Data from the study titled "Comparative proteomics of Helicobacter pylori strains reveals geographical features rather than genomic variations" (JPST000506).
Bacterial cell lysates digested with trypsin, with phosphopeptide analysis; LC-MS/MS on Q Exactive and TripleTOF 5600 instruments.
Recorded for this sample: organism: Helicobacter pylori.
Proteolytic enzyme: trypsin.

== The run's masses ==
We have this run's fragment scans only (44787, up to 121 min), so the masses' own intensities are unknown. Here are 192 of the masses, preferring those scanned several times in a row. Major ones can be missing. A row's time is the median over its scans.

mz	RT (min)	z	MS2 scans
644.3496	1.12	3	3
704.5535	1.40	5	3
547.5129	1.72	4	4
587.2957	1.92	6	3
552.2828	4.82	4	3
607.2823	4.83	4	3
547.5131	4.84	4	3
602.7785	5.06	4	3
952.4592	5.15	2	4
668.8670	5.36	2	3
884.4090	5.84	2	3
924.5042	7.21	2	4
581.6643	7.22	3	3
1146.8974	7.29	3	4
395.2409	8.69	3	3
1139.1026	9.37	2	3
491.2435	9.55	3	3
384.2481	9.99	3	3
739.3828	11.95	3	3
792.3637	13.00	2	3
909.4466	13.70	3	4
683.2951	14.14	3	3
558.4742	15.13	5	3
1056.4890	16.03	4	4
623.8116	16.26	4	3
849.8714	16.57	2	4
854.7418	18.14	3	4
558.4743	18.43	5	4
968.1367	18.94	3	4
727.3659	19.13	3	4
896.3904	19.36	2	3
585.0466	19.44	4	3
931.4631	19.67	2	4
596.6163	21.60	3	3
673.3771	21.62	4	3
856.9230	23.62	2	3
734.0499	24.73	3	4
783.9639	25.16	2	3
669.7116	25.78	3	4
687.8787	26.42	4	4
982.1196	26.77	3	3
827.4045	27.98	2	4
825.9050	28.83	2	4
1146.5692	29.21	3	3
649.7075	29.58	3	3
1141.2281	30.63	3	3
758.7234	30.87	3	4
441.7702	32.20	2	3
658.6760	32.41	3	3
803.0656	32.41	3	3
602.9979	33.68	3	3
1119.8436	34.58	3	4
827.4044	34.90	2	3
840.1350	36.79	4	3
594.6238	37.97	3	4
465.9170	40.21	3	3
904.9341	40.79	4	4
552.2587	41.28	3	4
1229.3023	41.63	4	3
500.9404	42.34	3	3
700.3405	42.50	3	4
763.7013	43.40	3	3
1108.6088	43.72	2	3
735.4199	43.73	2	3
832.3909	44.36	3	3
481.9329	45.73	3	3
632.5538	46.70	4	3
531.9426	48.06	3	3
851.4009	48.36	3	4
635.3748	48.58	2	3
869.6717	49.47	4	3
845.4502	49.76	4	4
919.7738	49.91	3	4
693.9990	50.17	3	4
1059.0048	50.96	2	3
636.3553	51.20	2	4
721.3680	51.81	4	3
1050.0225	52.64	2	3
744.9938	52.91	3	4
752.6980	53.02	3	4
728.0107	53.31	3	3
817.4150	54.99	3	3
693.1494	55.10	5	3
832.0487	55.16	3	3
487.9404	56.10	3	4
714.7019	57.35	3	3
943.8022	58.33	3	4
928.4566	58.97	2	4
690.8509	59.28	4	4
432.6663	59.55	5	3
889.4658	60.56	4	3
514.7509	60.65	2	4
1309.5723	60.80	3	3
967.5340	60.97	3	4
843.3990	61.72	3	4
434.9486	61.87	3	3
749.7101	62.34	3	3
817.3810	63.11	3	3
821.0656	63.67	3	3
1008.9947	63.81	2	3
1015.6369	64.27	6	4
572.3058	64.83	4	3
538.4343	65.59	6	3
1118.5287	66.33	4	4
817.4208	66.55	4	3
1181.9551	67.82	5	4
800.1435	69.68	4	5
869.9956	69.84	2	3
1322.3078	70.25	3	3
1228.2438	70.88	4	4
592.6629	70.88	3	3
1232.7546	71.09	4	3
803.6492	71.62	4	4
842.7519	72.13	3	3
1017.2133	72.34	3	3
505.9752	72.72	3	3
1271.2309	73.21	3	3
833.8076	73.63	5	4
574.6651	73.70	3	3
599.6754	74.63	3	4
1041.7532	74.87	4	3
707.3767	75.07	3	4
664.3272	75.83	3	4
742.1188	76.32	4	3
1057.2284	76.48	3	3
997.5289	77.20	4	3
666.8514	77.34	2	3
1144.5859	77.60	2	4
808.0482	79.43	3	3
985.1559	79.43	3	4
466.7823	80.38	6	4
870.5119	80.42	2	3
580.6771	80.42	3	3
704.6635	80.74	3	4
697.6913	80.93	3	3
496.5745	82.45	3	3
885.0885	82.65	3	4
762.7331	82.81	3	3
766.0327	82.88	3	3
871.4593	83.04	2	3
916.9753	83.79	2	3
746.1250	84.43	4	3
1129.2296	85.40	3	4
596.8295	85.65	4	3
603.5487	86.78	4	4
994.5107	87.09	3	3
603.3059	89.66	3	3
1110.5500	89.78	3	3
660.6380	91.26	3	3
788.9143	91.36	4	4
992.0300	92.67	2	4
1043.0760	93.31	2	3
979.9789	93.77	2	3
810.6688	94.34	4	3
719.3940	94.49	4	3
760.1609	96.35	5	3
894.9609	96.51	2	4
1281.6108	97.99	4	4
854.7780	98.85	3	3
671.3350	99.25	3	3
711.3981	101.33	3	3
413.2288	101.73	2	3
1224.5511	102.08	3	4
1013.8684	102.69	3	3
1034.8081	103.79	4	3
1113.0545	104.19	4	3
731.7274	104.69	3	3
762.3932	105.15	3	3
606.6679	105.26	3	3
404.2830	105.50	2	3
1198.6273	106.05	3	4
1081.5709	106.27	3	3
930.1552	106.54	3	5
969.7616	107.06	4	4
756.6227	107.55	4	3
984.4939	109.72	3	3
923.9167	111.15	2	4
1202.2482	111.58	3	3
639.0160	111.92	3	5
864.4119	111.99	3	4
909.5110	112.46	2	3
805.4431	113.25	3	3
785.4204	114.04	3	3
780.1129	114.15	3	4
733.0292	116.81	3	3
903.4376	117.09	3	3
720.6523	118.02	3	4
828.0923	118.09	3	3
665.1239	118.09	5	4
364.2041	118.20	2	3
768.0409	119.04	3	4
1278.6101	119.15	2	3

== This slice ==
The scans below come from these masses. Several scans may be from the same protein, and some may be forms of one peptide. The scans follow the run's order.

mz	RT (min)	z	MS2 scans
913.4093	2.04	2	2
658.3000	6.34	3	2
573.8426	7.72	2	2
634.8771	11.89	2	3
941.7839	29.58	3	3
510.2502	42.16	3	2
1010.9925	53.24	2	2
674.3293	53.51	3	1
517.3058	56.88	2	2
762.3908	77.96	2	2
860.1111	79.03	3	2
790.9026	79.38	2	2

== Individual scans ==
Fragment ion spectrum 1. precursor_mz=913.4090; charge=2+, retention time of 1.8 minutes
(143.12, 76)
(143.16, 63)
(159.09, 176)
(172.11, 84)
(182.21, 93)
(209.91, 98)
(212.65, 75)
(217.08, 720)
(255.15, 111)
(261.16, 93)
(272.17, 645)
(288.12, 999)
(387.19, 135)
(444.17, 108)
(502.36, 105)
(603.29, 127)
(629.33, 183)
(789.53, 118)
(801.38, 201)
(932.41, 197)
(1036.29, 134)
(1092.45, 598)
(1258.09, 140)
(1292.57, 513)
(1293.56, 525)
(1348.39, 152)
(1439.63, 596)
Proposed sequence: TDAVFSLC[Carbamidomethyl]MGDEVEPR, probability 0.99
Matched peaks: 272.17 is y2 +PR, 629.33 is y5 +EVE, 801.38 is y7 +GD, 932.41 is y8 +M, 1092.45 is y9 +C[Carbamidomethyl], 1292.57 is y11 +SL, 1439.63 is y12 +F, 217.08 is b2 +TD, 288.12 is b3 +A, 387.19 is b4 +V, 255.15 is y2-NH3, 603.29 is b6-H2O

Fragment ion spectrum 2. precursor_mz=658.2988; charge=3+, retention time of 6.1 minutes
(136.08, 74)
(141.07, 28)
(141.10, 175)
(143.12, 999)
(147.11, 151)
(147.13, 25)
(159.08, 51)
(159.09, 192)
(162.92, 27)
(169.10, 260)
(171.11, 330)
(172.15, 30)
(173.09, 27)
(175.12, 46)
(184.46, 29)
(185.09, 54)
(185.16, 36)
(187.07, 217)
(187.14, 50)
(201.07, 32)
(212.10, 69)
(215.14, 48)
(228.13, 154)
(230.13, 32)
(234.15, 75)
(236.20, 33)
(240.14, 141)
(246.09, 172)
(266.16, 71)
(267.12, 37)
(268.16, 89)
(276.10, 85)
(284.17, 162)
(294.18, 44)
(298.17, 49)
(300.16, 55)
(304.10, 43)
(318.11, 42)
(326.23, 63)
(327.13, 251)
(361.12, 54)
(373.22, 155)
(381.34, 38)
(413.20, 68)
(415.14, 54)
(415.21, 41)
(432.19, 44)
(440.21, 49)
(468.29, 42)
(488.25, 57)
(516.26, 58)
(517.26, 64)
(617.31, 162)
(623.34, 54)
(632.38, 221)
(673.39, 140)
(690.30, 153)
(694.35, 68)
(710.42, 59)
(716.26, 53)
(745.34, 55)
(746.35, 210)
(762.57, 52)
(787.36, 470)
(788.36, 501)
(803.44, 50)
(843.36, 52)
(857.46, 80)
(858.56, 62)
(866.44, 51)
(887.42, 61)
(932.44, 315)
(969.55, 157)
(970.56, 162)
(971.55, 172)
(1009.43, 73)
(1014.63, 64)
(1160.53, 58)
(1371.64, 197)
Proposed sequence: GLGEMNPNDLWETTMHK, probability 0.99
Matched peaks: 147.11 is y1 +K, 284.17 is y2 +H, 415.21 is y3 +M, 516.26 is y4 +T, 617.31 is y5 +T, 746.35 is y6 +E, 932.44 is y7 +W, 1160.53 is y9 +DL, 1371.64 is y11 +PN, 171.11 is b2 +GL, 228.13 is b3 +G, 266.16 is y2-H2O, 300.16 is y5-H2O^2, 143.12 is a2, 318.11 is internal GEM, 327.13 is internal PND, 440.21 is internal PNDL, 159.09 is W immonium

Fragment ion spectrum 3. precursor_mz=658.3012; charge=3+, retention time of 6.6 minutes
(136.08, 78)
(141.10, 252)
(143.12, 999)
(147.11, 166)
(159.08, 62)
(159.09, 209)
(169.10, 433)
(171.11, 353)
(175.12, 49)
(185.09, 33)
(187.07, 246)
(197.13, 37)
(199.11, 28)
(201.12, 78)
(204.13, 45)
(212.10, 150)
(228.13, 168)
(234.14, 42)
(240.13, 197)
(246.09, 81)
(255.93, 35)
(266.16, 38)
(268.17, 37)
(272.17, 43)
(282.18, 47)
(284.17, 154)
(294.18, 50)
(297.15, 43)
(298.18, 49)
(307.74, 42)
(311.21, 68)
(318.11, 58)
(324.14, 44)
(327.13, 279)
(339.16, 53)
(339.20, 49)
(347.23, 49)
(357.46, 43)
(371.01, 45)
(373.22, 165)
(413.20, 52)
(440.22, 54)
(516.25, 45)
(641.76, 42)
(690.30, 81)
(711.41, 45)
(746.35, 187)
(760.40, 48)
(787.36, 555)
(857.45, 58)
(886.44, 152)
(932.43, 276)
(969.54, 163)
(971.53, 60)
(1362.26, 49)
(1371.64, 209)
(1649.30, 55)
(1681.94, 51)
Same precursor as scan 2. Recurring here: scan 2's b2, b3, y1, y2, y6, y7 and y11.
Proposed sequence: GLGEMNPNDLWETTMHK, probability 0.99
Matched peaks: 147.11 is y1 +K, 284.17 is y2 +H, 746.35 is y6, 932.43 is y7 +W, 1371.64 is y11, 171.11 is b2 +GL, 228.13 is b3 +G, 266.16 is y2-H2O, 339.16 is b4-H2O, 143.12 is a2, 318.11 is internal GEM, 327.13 is internal PND, 159.09 is W immonium

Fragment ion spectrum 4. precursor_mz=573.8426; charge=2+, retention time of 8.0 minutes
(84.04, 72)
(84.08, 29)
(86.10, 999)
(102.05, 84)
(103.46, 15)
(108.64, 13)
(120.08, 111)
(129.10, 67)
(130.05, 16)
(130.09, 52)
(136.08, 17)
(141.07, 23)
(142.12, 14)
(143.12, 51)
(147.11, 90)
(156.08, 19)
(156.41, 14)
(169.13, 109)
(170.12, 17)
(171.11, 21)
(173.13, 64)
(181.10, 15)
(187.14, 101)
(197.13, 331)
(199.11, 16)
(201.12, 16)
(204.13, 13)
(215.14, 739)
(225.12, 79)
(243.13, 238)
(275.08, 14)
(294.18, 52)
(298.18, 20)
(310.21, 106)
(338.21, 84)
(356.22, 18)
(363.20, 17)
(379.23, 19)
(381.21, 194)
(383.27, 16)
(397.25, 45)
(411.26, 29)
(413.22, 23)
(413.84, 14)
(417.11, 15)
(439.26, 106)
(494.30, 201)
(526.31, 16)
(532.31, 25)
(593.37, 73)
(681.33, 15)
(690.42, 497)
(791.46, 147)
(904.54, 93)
Proposed sequence: ELLTPVISFK, probability 0.99
Matched peaks: 147.11 is y1 +K, 294.18 is y2 +F, 381.21 is y3 +S, 494.30 is y4 +I, 593.37 is y5 +V, 690.42 is y6 +P, 791.46 is y7 +T, 904.54 is y8 +L, 243.13 is b2 +EL, 356.22 is b3 +L, 129.10 is y1-H2O, 130.09 is y1-NH3, 363.20 is y3-H2O, 225.12 is b2-H2O, 338.21 is b3-H2O, 439.26 is b4-H2O, 102.05 is a1, 215.14 is a2, 169.13 is internal PV-CO, 171.11 is internal TP-CO, 173.13 is internal IS-CO, 181.10 is internal TP-H2O, 197.13 is internal PV, 199.11 is internal TP, 201.12 is internal IS, 298.18 is internal TPV, 310.21 is internal PVI, 397.25 is internal PVIS, 411.26 is internal LTPV, 84.04 is E-H2O immonium, 84.08 is K-NH3 immonium, 86.10 is L/I immonium, 120.08 is F immonium

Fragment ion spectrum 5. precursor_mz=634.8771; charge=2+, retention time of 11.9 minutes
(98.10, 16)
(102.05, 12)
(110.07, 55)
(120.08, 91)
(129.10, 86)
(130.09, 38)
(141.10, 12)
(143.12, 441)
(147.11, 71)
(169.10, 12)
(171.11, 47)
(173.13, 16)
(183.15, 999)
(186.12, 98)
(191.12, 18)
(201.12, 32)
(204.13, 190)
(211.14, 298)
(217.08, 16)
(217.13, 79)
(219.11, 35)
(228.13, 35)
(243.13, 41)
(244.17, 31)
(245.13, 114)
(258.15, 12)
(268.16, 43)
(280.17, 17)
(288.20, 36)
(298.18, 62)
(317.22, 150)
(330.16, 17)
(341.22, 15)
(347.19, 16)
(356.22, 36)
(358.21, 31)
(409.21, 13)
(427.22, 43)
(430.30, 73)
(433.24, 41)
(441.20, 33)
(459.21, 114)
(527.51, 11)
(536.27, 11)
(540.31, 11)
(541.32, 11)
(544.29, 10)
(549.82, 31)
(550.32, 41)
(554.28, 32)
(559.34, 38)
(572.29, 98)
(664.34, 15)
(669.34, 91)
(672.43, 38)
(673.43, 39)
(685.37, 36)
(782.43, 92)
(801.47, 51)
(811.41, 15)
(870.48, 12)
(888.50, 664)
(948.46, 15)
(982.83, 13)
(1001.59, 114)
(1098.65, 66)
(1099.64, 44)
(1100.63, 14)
Proposed sequence: GIPISELEIIGK, probability 0.99
Matched peaks: 147.11 is y1 +K, 204.13 is y2 +G, 317.22 is y3 +I, 430.30 is y4 +I, 559.34 is y5 +E, 672.43 is y6 +L, 801.47 is y7 +E, 888.50 is y8 +S, 1001.59 is y9 +I, 1098.65 is y10 +P, 549.82 is y10^2, 171.11 is b2 +GI, 268.16 is b3 +P, 129.10 is y1-H2O, 130.09 is y1-NH3, 186.12 is y2-H2O, 541.32 is y10-NH3^2, 143.12 is a2, 280.17 is internal PIS-H2O, 298.18 is internal PIS, 330.16 is internal ISE, 356.22 is internal LEI, 427.22 is internal PISE, 459.21 is internal SELE, 540.31 is internal PISEL, 669.34 is internal PISELE, 102.05 is E immonium, 550.32 is y10^2+i

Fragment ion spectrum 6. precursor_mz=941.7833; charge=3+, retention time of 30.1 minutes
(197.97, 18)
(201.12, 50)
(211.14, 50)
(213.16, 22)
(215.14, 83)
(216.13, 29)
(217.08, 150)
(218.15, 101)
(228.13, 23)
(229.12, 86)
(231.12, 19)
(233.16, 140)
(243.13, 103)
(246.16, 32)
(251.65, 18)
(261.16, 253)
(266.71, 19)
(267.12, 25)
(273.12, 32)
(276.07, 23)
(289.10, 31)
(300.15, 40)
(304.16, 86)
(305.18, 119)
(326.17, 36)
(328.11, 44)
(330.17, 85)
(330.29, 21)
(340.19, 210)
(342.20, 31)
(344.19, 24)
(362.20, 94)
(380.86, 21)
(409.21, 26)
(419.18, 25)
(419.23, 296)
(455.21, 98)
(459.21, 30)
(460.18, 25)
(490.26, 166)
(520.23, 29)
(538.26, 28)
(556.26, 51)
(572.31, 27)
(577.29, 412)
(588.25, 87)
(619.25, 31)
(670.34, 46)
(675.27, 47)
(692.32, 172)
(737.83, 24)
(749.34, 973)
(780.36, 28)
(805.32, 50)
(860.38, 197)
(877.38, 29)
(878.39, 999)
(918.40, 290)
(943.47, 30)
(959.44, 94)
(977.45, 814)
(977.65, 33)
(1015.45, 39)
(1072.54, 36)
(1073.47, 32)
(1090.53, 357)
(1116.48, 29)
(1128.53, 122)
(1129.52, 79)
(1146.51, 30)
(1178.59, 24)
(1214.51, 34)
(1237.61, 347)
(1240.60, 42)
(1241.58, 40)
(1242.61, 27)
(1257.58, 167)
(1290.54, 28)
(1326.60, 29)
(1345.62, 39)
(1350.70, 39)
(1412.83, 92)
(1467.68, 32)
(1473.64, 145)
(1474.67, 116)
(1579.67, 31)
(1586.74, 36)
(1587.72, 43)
Proposed sequence: LADC[Carbamidomethyl]QSKDPLESEIFLVEGDSAGGSAK, probability 0.99
Matched peaks: 218.15 is y2 +AK, 305.18 is y3 +S, 362.20 is y4 +G, 419.23 is y5 +G, 490.26 is y6 +A, 577.29 is y7 +S, 692.32 is y8 +D, 749.34 is y9 +G, 878.39 is y10 +E, 977.45 is y11 +V, 1090.53 is y12 +L, 1237.61 is y13 +F, 1350.70 is y14 +I, 300.15 is b3 +LAD, 460.18 is b4 +C[Carbamidomethyl], 588.25 is b5 +Q, 675.27 is b6 +S, 918.40 is b8 +KD, 1015.45 is b9 +P, 1128.53 is b10 +L, 1257.58 is b11 +E, 1473.64 is b13 +SE, 1586.74 is b14 +I, 201.12 is y2-NH3, 344.19 is y4-H2O, 860.38 is y10-H2O, 959.44 is y11-H2O, 1072.54 is y12-H2O, 556.26 is b10-NH3^2, 1326.60 is b12-H2O, 211.14 is internal PL, 213.16 is internal LV, 215.14 is internal LE-CO, 216.13 is internal SK, 217.08 is internal ES, 229.12 is internal VE, 233.16 is internal IF-CO, 243.13 is internal LE, 261.16 is internal IF, 273.12 is internal SAGG, 276.07 is internal DC[Carbamidomethyl], 289.10 is internal C[Carbamidomethyl]Q, 326.17 is internal DPL, 330.17 is internal LES, 340.19 is internal PLE, 342.20 is internal LVE, 455.21 is internal DPLE, 459.21 is internal LESE

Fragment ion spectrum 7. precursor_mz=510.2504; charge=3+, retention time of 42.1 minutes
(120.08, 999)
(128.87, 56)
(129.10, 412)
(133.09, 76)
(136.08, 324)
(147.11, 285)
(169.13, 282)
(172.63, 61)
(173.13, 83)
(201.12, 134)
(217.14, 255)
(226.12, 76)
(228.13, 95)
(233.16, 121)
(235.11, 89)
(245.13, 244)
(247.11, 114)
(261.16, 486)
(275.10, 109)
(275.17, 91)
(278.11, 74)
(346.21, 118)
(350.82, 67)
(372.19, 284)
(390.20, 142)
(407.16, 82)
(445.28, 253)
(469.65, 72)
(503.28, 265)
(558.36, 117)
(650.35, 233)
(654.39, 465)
Proposed sequence: LMEYNLDFLENK, probability 0.99
Matched peaks: 147.11 is y1 +K, 261.16 is y2 +N, 390.20 is y3 +E, 503.28 is y4 +L, 650.35 is y5 +F, 245.13 is b2 +LM, 129.10 is y1-H2O, 372.19 is y3-H2O, 217.14 is a2, 228.13 is internal NL, 278.11 is internal YN, 407.16 is internal EYN, 120.08 is F immonium, 136.08 is Y immonium

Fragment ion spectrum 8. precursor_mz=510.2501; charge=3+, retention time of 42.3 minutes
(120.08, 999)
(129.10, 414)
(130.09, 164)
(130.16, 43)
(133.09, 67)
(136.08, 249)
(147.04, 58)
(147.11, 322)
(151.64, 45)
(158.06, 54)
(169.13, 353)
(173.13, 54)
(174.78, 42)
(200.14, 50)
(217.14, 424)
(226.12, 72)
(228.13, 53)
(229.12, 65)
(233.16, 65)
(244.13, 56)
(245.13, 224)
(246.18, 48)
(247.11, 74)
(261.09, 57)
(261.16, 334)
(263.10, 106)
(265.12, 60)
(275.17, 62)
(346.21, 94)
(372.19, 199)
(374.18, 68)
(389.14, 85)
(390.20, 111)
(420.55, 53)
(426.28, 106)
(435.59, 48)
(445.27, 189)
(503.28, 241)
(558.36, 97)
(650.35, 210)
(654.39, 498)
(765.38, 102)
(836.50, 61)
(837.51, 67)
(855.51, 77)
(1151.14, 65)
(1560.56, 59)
Same precursor as scan 7 and at about the same time. Shared peaks include scan 7's b2, y1, y2, y3, y4 and y5.
Proposed sequence: LMEYNLDFLENK, probability 0.99
Matched peaks: 147.11 is y1 +K, 261.16 is y2 +N, 390.20 is y3 +E, 503.28 is y4 +L, 650.35 is y5 +F, 765.38 is y6 +D, 245.13 is b2 +LM, 374.18 is b3 +E, 129.10 is y1-H2O, 130.09 is y1-NH3, 244.13 is y2-NH3, 372.19 is y3-H2O, 217.14 is a2, 200.14 is internal NL-CO, 228.13 is internal NL, 229.12 is internal LD, 261.09 is internal ME, 263.10 is internal DF, 120.08 is F immonium, 136.08 is Y immonium

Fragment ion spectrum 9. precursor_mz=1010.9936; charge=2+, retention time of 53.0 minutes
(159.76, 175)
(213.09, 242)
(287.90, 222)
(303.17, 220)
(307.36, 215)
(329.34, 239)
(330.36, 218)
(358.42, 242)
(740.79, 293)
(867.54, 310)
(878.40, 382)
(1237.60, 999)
Proposed sequence: DPLESEIFLVEGDSAGGSAK, probability 0.60
Matched peaks: 878.40 is y10, 1237.60 is y13 +FLV, 213.09 is b2 +DP

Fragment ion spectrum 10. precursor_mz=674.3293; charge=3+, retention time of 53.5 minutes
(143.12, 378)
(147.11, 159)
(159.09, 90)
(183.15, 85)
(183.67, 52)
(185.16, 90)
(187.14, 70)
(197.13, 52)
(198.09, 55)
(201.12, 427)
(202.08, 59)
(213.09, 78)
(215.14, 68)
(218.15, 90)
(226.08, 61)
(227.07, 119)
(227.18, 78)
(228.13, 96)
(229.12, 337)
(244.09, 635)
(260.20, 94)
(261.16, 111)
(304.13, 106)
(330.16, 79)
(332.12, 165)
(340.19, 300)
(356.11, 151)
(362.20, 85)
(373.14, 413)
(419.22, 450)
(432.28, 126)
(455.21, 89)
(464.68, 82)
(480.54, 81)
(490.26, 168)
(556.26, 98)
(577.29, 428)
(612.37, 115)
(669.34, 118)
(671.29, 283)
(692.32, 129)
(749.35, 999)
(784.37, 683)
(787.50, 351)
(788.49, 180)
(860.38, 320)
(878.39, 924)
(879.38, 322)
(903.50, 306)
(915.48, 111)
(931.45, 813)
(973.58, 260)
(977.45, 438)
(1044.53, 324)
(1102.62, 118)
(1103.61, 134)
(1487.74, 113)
Relative to scan 6, this peptide measures about 802.36 Da lighter. Recurring here: that scan's y4, y5, y6, y7, y8, y9, y10 and y11. Shifted by that mass: scan 6's b9 to 213.09 (b2 here), b11 to 455.21 (b4 here), b13 to 671.29 (b6 here), b14 to 784.37 (b7 here).
Proposed sequence: DPLESEIFLVEGDSAGGSAK, probability 0.99
Matched peaks: 147.11 is y1 +K, 218.15 is y2 +A, 362.20 is y4 +GS, 419.22 is y5 +G, 490.26 is y6 +A, 577.29 is y7 +S, 692.32 is y8 +D, 749.35 is y9 +G, 878.39 is y10 +E, 977.45 is y11 +V, 213.09 is b2 +DP, 455.21 is b4 +LE, 671.29 is b6 +SE, 784.37 is b7 +I, 931.45 is b8 +F, 1044.53 is b9 +L, 201.12 is y2-NH3, 860.38 is y10-H2O, 202.08 is internal GGS, 229.12 is internal VE, 330.16 is internal LES, 340.19 is internal PLE, 556.26 is internal PLESE

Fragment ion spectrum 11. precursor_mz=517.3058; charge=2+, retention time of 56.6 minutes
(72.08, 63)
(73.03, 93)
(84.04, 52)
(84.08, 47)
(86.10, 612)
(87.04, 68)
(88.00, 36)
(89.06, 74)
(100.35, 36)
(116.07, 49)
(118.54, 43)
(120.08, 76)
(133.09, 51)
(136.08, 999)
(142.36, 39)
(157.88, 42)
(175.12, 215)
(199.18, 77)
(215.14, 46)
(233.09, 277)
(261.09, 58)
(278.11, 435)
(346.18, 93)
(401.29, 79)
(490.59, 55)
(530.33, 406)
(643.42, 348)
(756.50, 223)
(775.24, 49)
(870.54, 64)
Proposed sequence: YNLLEILR, probability 0.99
Matched peaks: 175.12 is y1 +R, 401.29 is y3 +IL, 530.33 is y4 +E, 643.42 is y5 +L, 756.50 is y6 +L, 870.54 is y7 +N, 278.11 is b2 +YN, 261.09 is b2-NH3, 84.04 is E-H2O immonium, 86.10 is L/I immonium, 136.08 is Y immonium

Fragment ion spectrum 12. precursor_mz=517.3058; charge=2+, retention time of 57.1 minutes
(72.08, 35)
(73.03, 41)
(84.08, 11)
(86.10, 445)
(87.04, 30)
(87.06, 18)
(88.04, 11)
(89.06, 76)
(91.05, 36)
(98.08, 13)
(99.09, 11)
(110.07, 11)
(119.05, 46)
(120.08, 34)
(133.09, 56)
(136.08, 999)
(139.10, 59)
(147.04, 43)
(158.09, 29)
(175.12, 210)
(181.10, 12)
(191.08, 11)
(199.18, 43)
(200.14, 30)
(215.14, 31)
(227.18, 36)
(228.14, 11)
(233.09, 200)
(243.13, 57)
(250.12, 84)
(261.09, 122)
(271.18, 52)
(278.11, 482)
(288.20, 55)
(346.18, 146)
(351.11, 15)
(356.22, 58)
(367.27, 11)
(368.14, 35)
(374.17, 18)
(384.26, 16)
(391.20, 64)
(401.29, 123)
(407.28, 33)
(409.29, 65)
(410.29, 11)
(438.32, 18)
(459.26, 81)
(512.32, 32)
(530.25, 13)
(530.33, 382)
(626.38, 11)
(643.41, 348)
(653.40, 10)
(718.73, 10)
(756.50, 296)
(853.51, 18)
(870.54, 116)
The same precursor as scan 11. Recurring here: that scan's b2, y1, y3, y4, y5, y6 and y7.
Proposed sequence: YNLLEILR, probability 0.99
Matched peaks: 175.12 is y1 +R, 288.20 is y2 +L, 401.29 is y3 +I, 530.33 is y4 +E, 643.41 is y5 +L, 756.50 is y6 +L, 870.54 is y7 +N, 278.11 is b2 +YN, 391.20 is b3 +L, 158.09 is y1-NH3, 271.18 is y2-NH3, 384.26 is y3-NH3, 512.32 is y4-H2O, 626.38 is y5-NH3, 853.51 is y7-NH3, 261.09 is b2-NH3, 374.17 is b3-NH3, 250.12 is a2, 199.18 is internal LL-CO, 200.14 is internal NL-CO, 215.14 is internal LE-CO, 227.18 is internal LL, 228.14 is internal NL, 243.13 is internal LE, 356.22 is internal LLE, 86.10 is L/I immonium, 87.06 is N immonium, 136.08 is Y immonium

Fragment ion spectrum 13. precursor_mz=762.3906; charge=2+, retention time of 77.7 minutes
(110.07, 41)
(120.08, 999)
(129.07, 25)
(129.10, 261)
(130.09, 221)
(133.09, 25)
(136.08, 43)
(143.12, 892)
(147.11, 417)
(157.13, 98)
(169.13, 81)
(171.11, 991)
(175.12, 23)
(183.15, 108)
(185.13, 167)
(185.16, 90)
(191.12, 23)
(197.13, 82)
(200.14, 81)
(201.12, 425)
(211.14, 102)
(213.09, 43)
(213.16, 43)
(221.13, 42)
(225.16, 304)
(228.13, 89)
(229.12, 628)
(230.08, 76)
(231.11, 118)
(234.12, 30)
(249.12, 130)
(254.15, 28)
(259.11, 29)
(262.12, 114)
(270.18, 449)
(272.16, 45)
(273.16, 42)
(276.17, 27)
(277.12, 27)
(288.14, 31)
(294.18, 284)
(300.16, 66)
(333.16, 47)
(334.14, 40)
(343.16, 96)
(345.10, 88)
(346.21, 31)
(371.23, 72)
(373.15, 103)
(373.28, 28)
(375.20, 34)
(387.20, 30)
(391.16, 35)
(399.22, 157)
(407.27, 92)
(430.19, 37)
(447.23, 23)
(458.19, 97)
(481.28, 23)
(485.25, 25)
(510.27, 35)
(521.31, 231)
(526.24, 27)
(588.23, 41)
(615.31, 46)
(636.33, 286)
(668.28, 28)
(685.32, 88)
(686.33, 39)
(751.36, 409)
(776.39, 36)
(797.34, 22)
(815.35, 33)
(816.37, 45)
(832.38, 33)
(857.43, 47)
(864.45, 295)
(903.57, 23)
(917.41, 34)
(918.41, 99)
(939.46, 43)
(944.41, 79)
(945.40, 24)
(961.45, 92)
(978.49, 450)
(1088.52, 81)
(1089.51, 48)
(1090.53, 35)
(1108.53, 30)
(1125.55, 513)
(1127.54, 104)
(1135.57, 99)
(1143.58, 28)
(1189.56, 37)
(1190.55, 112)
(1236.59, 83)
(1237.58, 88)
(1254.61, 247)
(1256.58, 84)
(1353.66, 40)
Proposed sequence: GLVEFNLDDNLFK, probability 0.99
Matched peaks: 147.11 is y1 +K, 294.18 is y2 +F, 407.27 is y3 +L, 521.31 is y4 +N, 636.33 is y5 +D, 751.36 is y6 +D, 864.45 is y7 +L, 978.49 is y8 +N, 1125.55 is y9 +F, 1254.61 is y10 +E, 1353.66 is y11 +V, 171.11 is b2 +GL, 270.18 is b3 +V, 399.22 is b4 +E, 129.10 is y1-H2O, 130.09 is y1-NH3, 276.17 is y2-H2O, 1108.53 is y9-NH3, 1236.59 is y10-H2O, 1237.58 is y10-NH3, 143.12 is a2, 371.23 is a4, 185.16 is internal LV-CO, 200.14 is internal NL-CO, 201.12 is internal VE-CO, 213.16 is internal LV, 228.13 is internal NL, 229.12 is internal VE, 230.08 is internal DN, 234.12 is internal FN-CO, 249.12 is internal EF-CO, 259.11 is internal EF-H2O, 262.12 is internal FN, 277.12 is internal EF, 343.16 is internal NLD, 345.10 is internal DDN, 373.15 is internal EFN-H2O, 375.20 is internal FNL, 391.16 is internal EFN, 458.19 is internal NLDD, 120.08 is F immonium

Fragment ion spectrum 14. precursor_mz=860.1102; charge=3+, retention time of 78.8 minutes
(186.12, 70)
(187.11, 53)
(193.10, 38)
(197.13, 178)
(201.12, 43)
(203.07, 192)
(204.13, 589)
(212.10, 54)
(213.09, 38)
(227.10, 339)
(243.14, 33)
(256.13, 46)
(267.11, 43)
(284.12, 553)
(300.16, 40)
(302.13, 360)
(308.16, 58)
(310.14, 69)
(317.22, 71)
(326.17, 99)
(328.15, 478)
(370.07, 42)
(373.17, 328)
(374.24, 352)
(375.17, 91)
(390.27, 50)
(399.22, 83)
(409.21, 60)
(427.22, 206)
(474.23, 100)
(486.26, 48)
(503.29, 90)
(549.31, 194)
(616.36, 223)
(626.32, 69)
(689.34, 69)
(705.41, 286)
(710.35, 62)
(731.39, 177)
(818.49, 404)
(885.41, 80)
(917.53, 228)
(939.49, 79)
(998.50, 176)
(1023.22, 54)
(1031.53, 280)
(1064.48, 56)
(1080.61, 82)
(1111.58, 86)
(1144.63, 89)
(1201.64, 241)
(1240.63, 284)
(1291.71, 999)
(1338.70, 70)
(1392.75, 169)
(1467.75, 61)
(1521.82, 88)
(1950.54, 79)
Proposed sequence: DSVALDHFLIEHGINSVDIEGIGK, probability 0.99
Matched peaks: 204.13 is y2 +GK, 317.22 is y3 +I, 374.24 is y4 +G, 503.29 is y5 +E, 616.36 is y6 +I, 731.39 is y7 +D, 1031.53 is y10 +NSV, 1144.63 is y11 +I, 1201.64 is y12 +G, 1338.70 is y13 +H, 1467.75 is y14 +E, 203.07 is b2 +DS, 302.13 is b3 +V, 373.17 is b4 +A, 486.26 is b5 +L, 885.41 is b8 +DHF, 998.50 is b9 +L, 1111.58 is b10 +I, 1240.63 is b11 +E, 689.34 is b12^2 +H, 186.12 is y2-H2O, 187.11 is y2-NH3, 243.14 is y5-H2O^2, 284.12 is b3-H2O, 267.11 is internal EH, 300.16 is internal ALD, 399.22 is internal VALD
Looks chimeric with: VPETPNYVLGVFNLR (2+, m/z 859.47): 197.13 is b2, 326.17 is b3, 427.22 is b4, 549.31 is y4, 705.41 is y6, 818.49 is y7, 1291.71 is y11, 1521.82 is y13

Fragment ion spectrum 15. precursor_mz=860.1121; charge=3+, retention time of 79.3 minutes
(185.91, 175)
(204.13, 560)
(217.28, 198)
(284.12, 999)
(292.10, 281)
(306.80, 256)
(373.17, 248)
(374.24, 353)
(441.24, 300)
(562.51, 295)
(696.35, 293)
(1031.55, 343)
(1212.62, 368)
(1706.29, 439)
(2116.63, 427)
Same precursor as scan 14. Recurring here: that scan's b4, y2, y4 and y10.
Proposed sequence: DSVALDHFLIEHGINSVDIEGIGK, probability 0.60
Matched peaks: 204.13 is y2 +GK, 374.24 is y4 +GI, 1031.55 is y10, 373.17 is b4, 284.12 is b3-H2O

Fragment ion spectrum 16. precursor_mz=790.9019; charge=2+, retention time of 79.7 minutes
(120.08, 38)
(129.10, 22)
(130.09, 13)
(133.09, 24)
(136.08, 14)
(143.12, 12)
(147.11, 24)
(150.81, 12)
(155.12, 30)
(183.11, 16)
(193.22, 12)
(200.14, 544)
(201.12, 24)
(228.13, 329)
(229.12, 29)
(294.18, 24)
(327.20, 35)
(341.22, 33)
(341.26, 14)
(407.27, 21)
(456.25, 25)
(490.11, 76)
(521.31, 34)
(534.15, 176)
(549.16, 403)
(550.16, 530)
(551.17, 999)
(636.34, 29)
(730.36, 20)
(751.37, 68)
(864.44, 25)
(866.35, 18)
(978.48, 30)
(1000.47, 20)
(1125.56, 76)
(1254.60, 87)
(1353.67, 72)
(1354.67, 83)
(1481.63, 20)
Against scan 13, the neutral mass is about 57.02 Da heavier. Shared peaks include scan 13's y4, y5, y6, y7, y8, y9, y10 and y11. Moved by the same mass: that scan's b2 to 228.13, b3 to 327.20, b4 to 456.25.
Proposed sequence: [Carbamidomethyl]-GLVEFNLDDNLFK, probability 0.70
Matched peaks: 147.11 is y1 +K, 294.18 is y2 +F, 407.27 is y3 +L, 521.31 is y4 +N, 636.34 is y5 +D, 751.37 is y6 +D, 864.44 is y7 +L, 978.48 is y8 +N, 1125.56 is y9 +F, 1254.60 is y10 +E, 1353.67 is y11 +V, 228.13 is b2 +[Carbamidomethyl]-GL, 327.20 is b3 +V, 456.25 is b4 +E, 129.10 is y1-H2O, 130.09 is y1-NH3, 200.14 is a2, 120.08 is F immonium, 1354.67 is y11+i

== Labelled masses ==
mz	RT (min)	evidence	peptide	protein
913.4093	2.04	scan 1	TDAVFSLC[Carbamidomethyl]MGDEVEPR	gyrB
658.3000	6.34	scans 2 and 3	GLGEMNPNDLWETTMHK	gyrB
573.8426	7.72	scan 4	ELLTPVISFK	a variant or close relative of gyrB
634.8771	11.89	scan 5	GIPISELEIIGK	a variant or close relative of gyrB
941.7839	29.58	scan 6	LADC[Carbamidomethyl]QSKDPLESEIFLVEGDSAGGSAK	gyrB
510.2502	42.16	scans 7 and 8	LMEYNLDFLENK	gyrB
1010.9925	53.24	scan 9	DPLESEIFLVEGDSAGGSAK (uncertain)	gyrB, if the peptide is right
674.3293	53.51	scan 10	DPLESEIFLVEGDSAGGSAK	gyrB
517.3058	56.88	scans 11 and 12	YNLLEILR	gyrB
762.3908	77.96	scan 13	GLVEFNLDDNLFK	gyrB
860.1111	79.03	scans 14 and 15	DSVALDHFLIEHGINSVDIEGIGK	gyrB
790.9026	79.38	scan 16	[Carbamidomethyl]-GLVEFNLDDNLFK (uncertain)	gyrB, if the peptide is right

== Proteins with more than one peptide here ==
- Scans 1, 2, 3, 4, 5, 6, 7, 8, 10, 11, 12, 13 and 14: 10 peptides of DNA gyrase subunit B (gyrB, P55992) or of its close relatives. Scans 9, 15 and 16 may belong here too.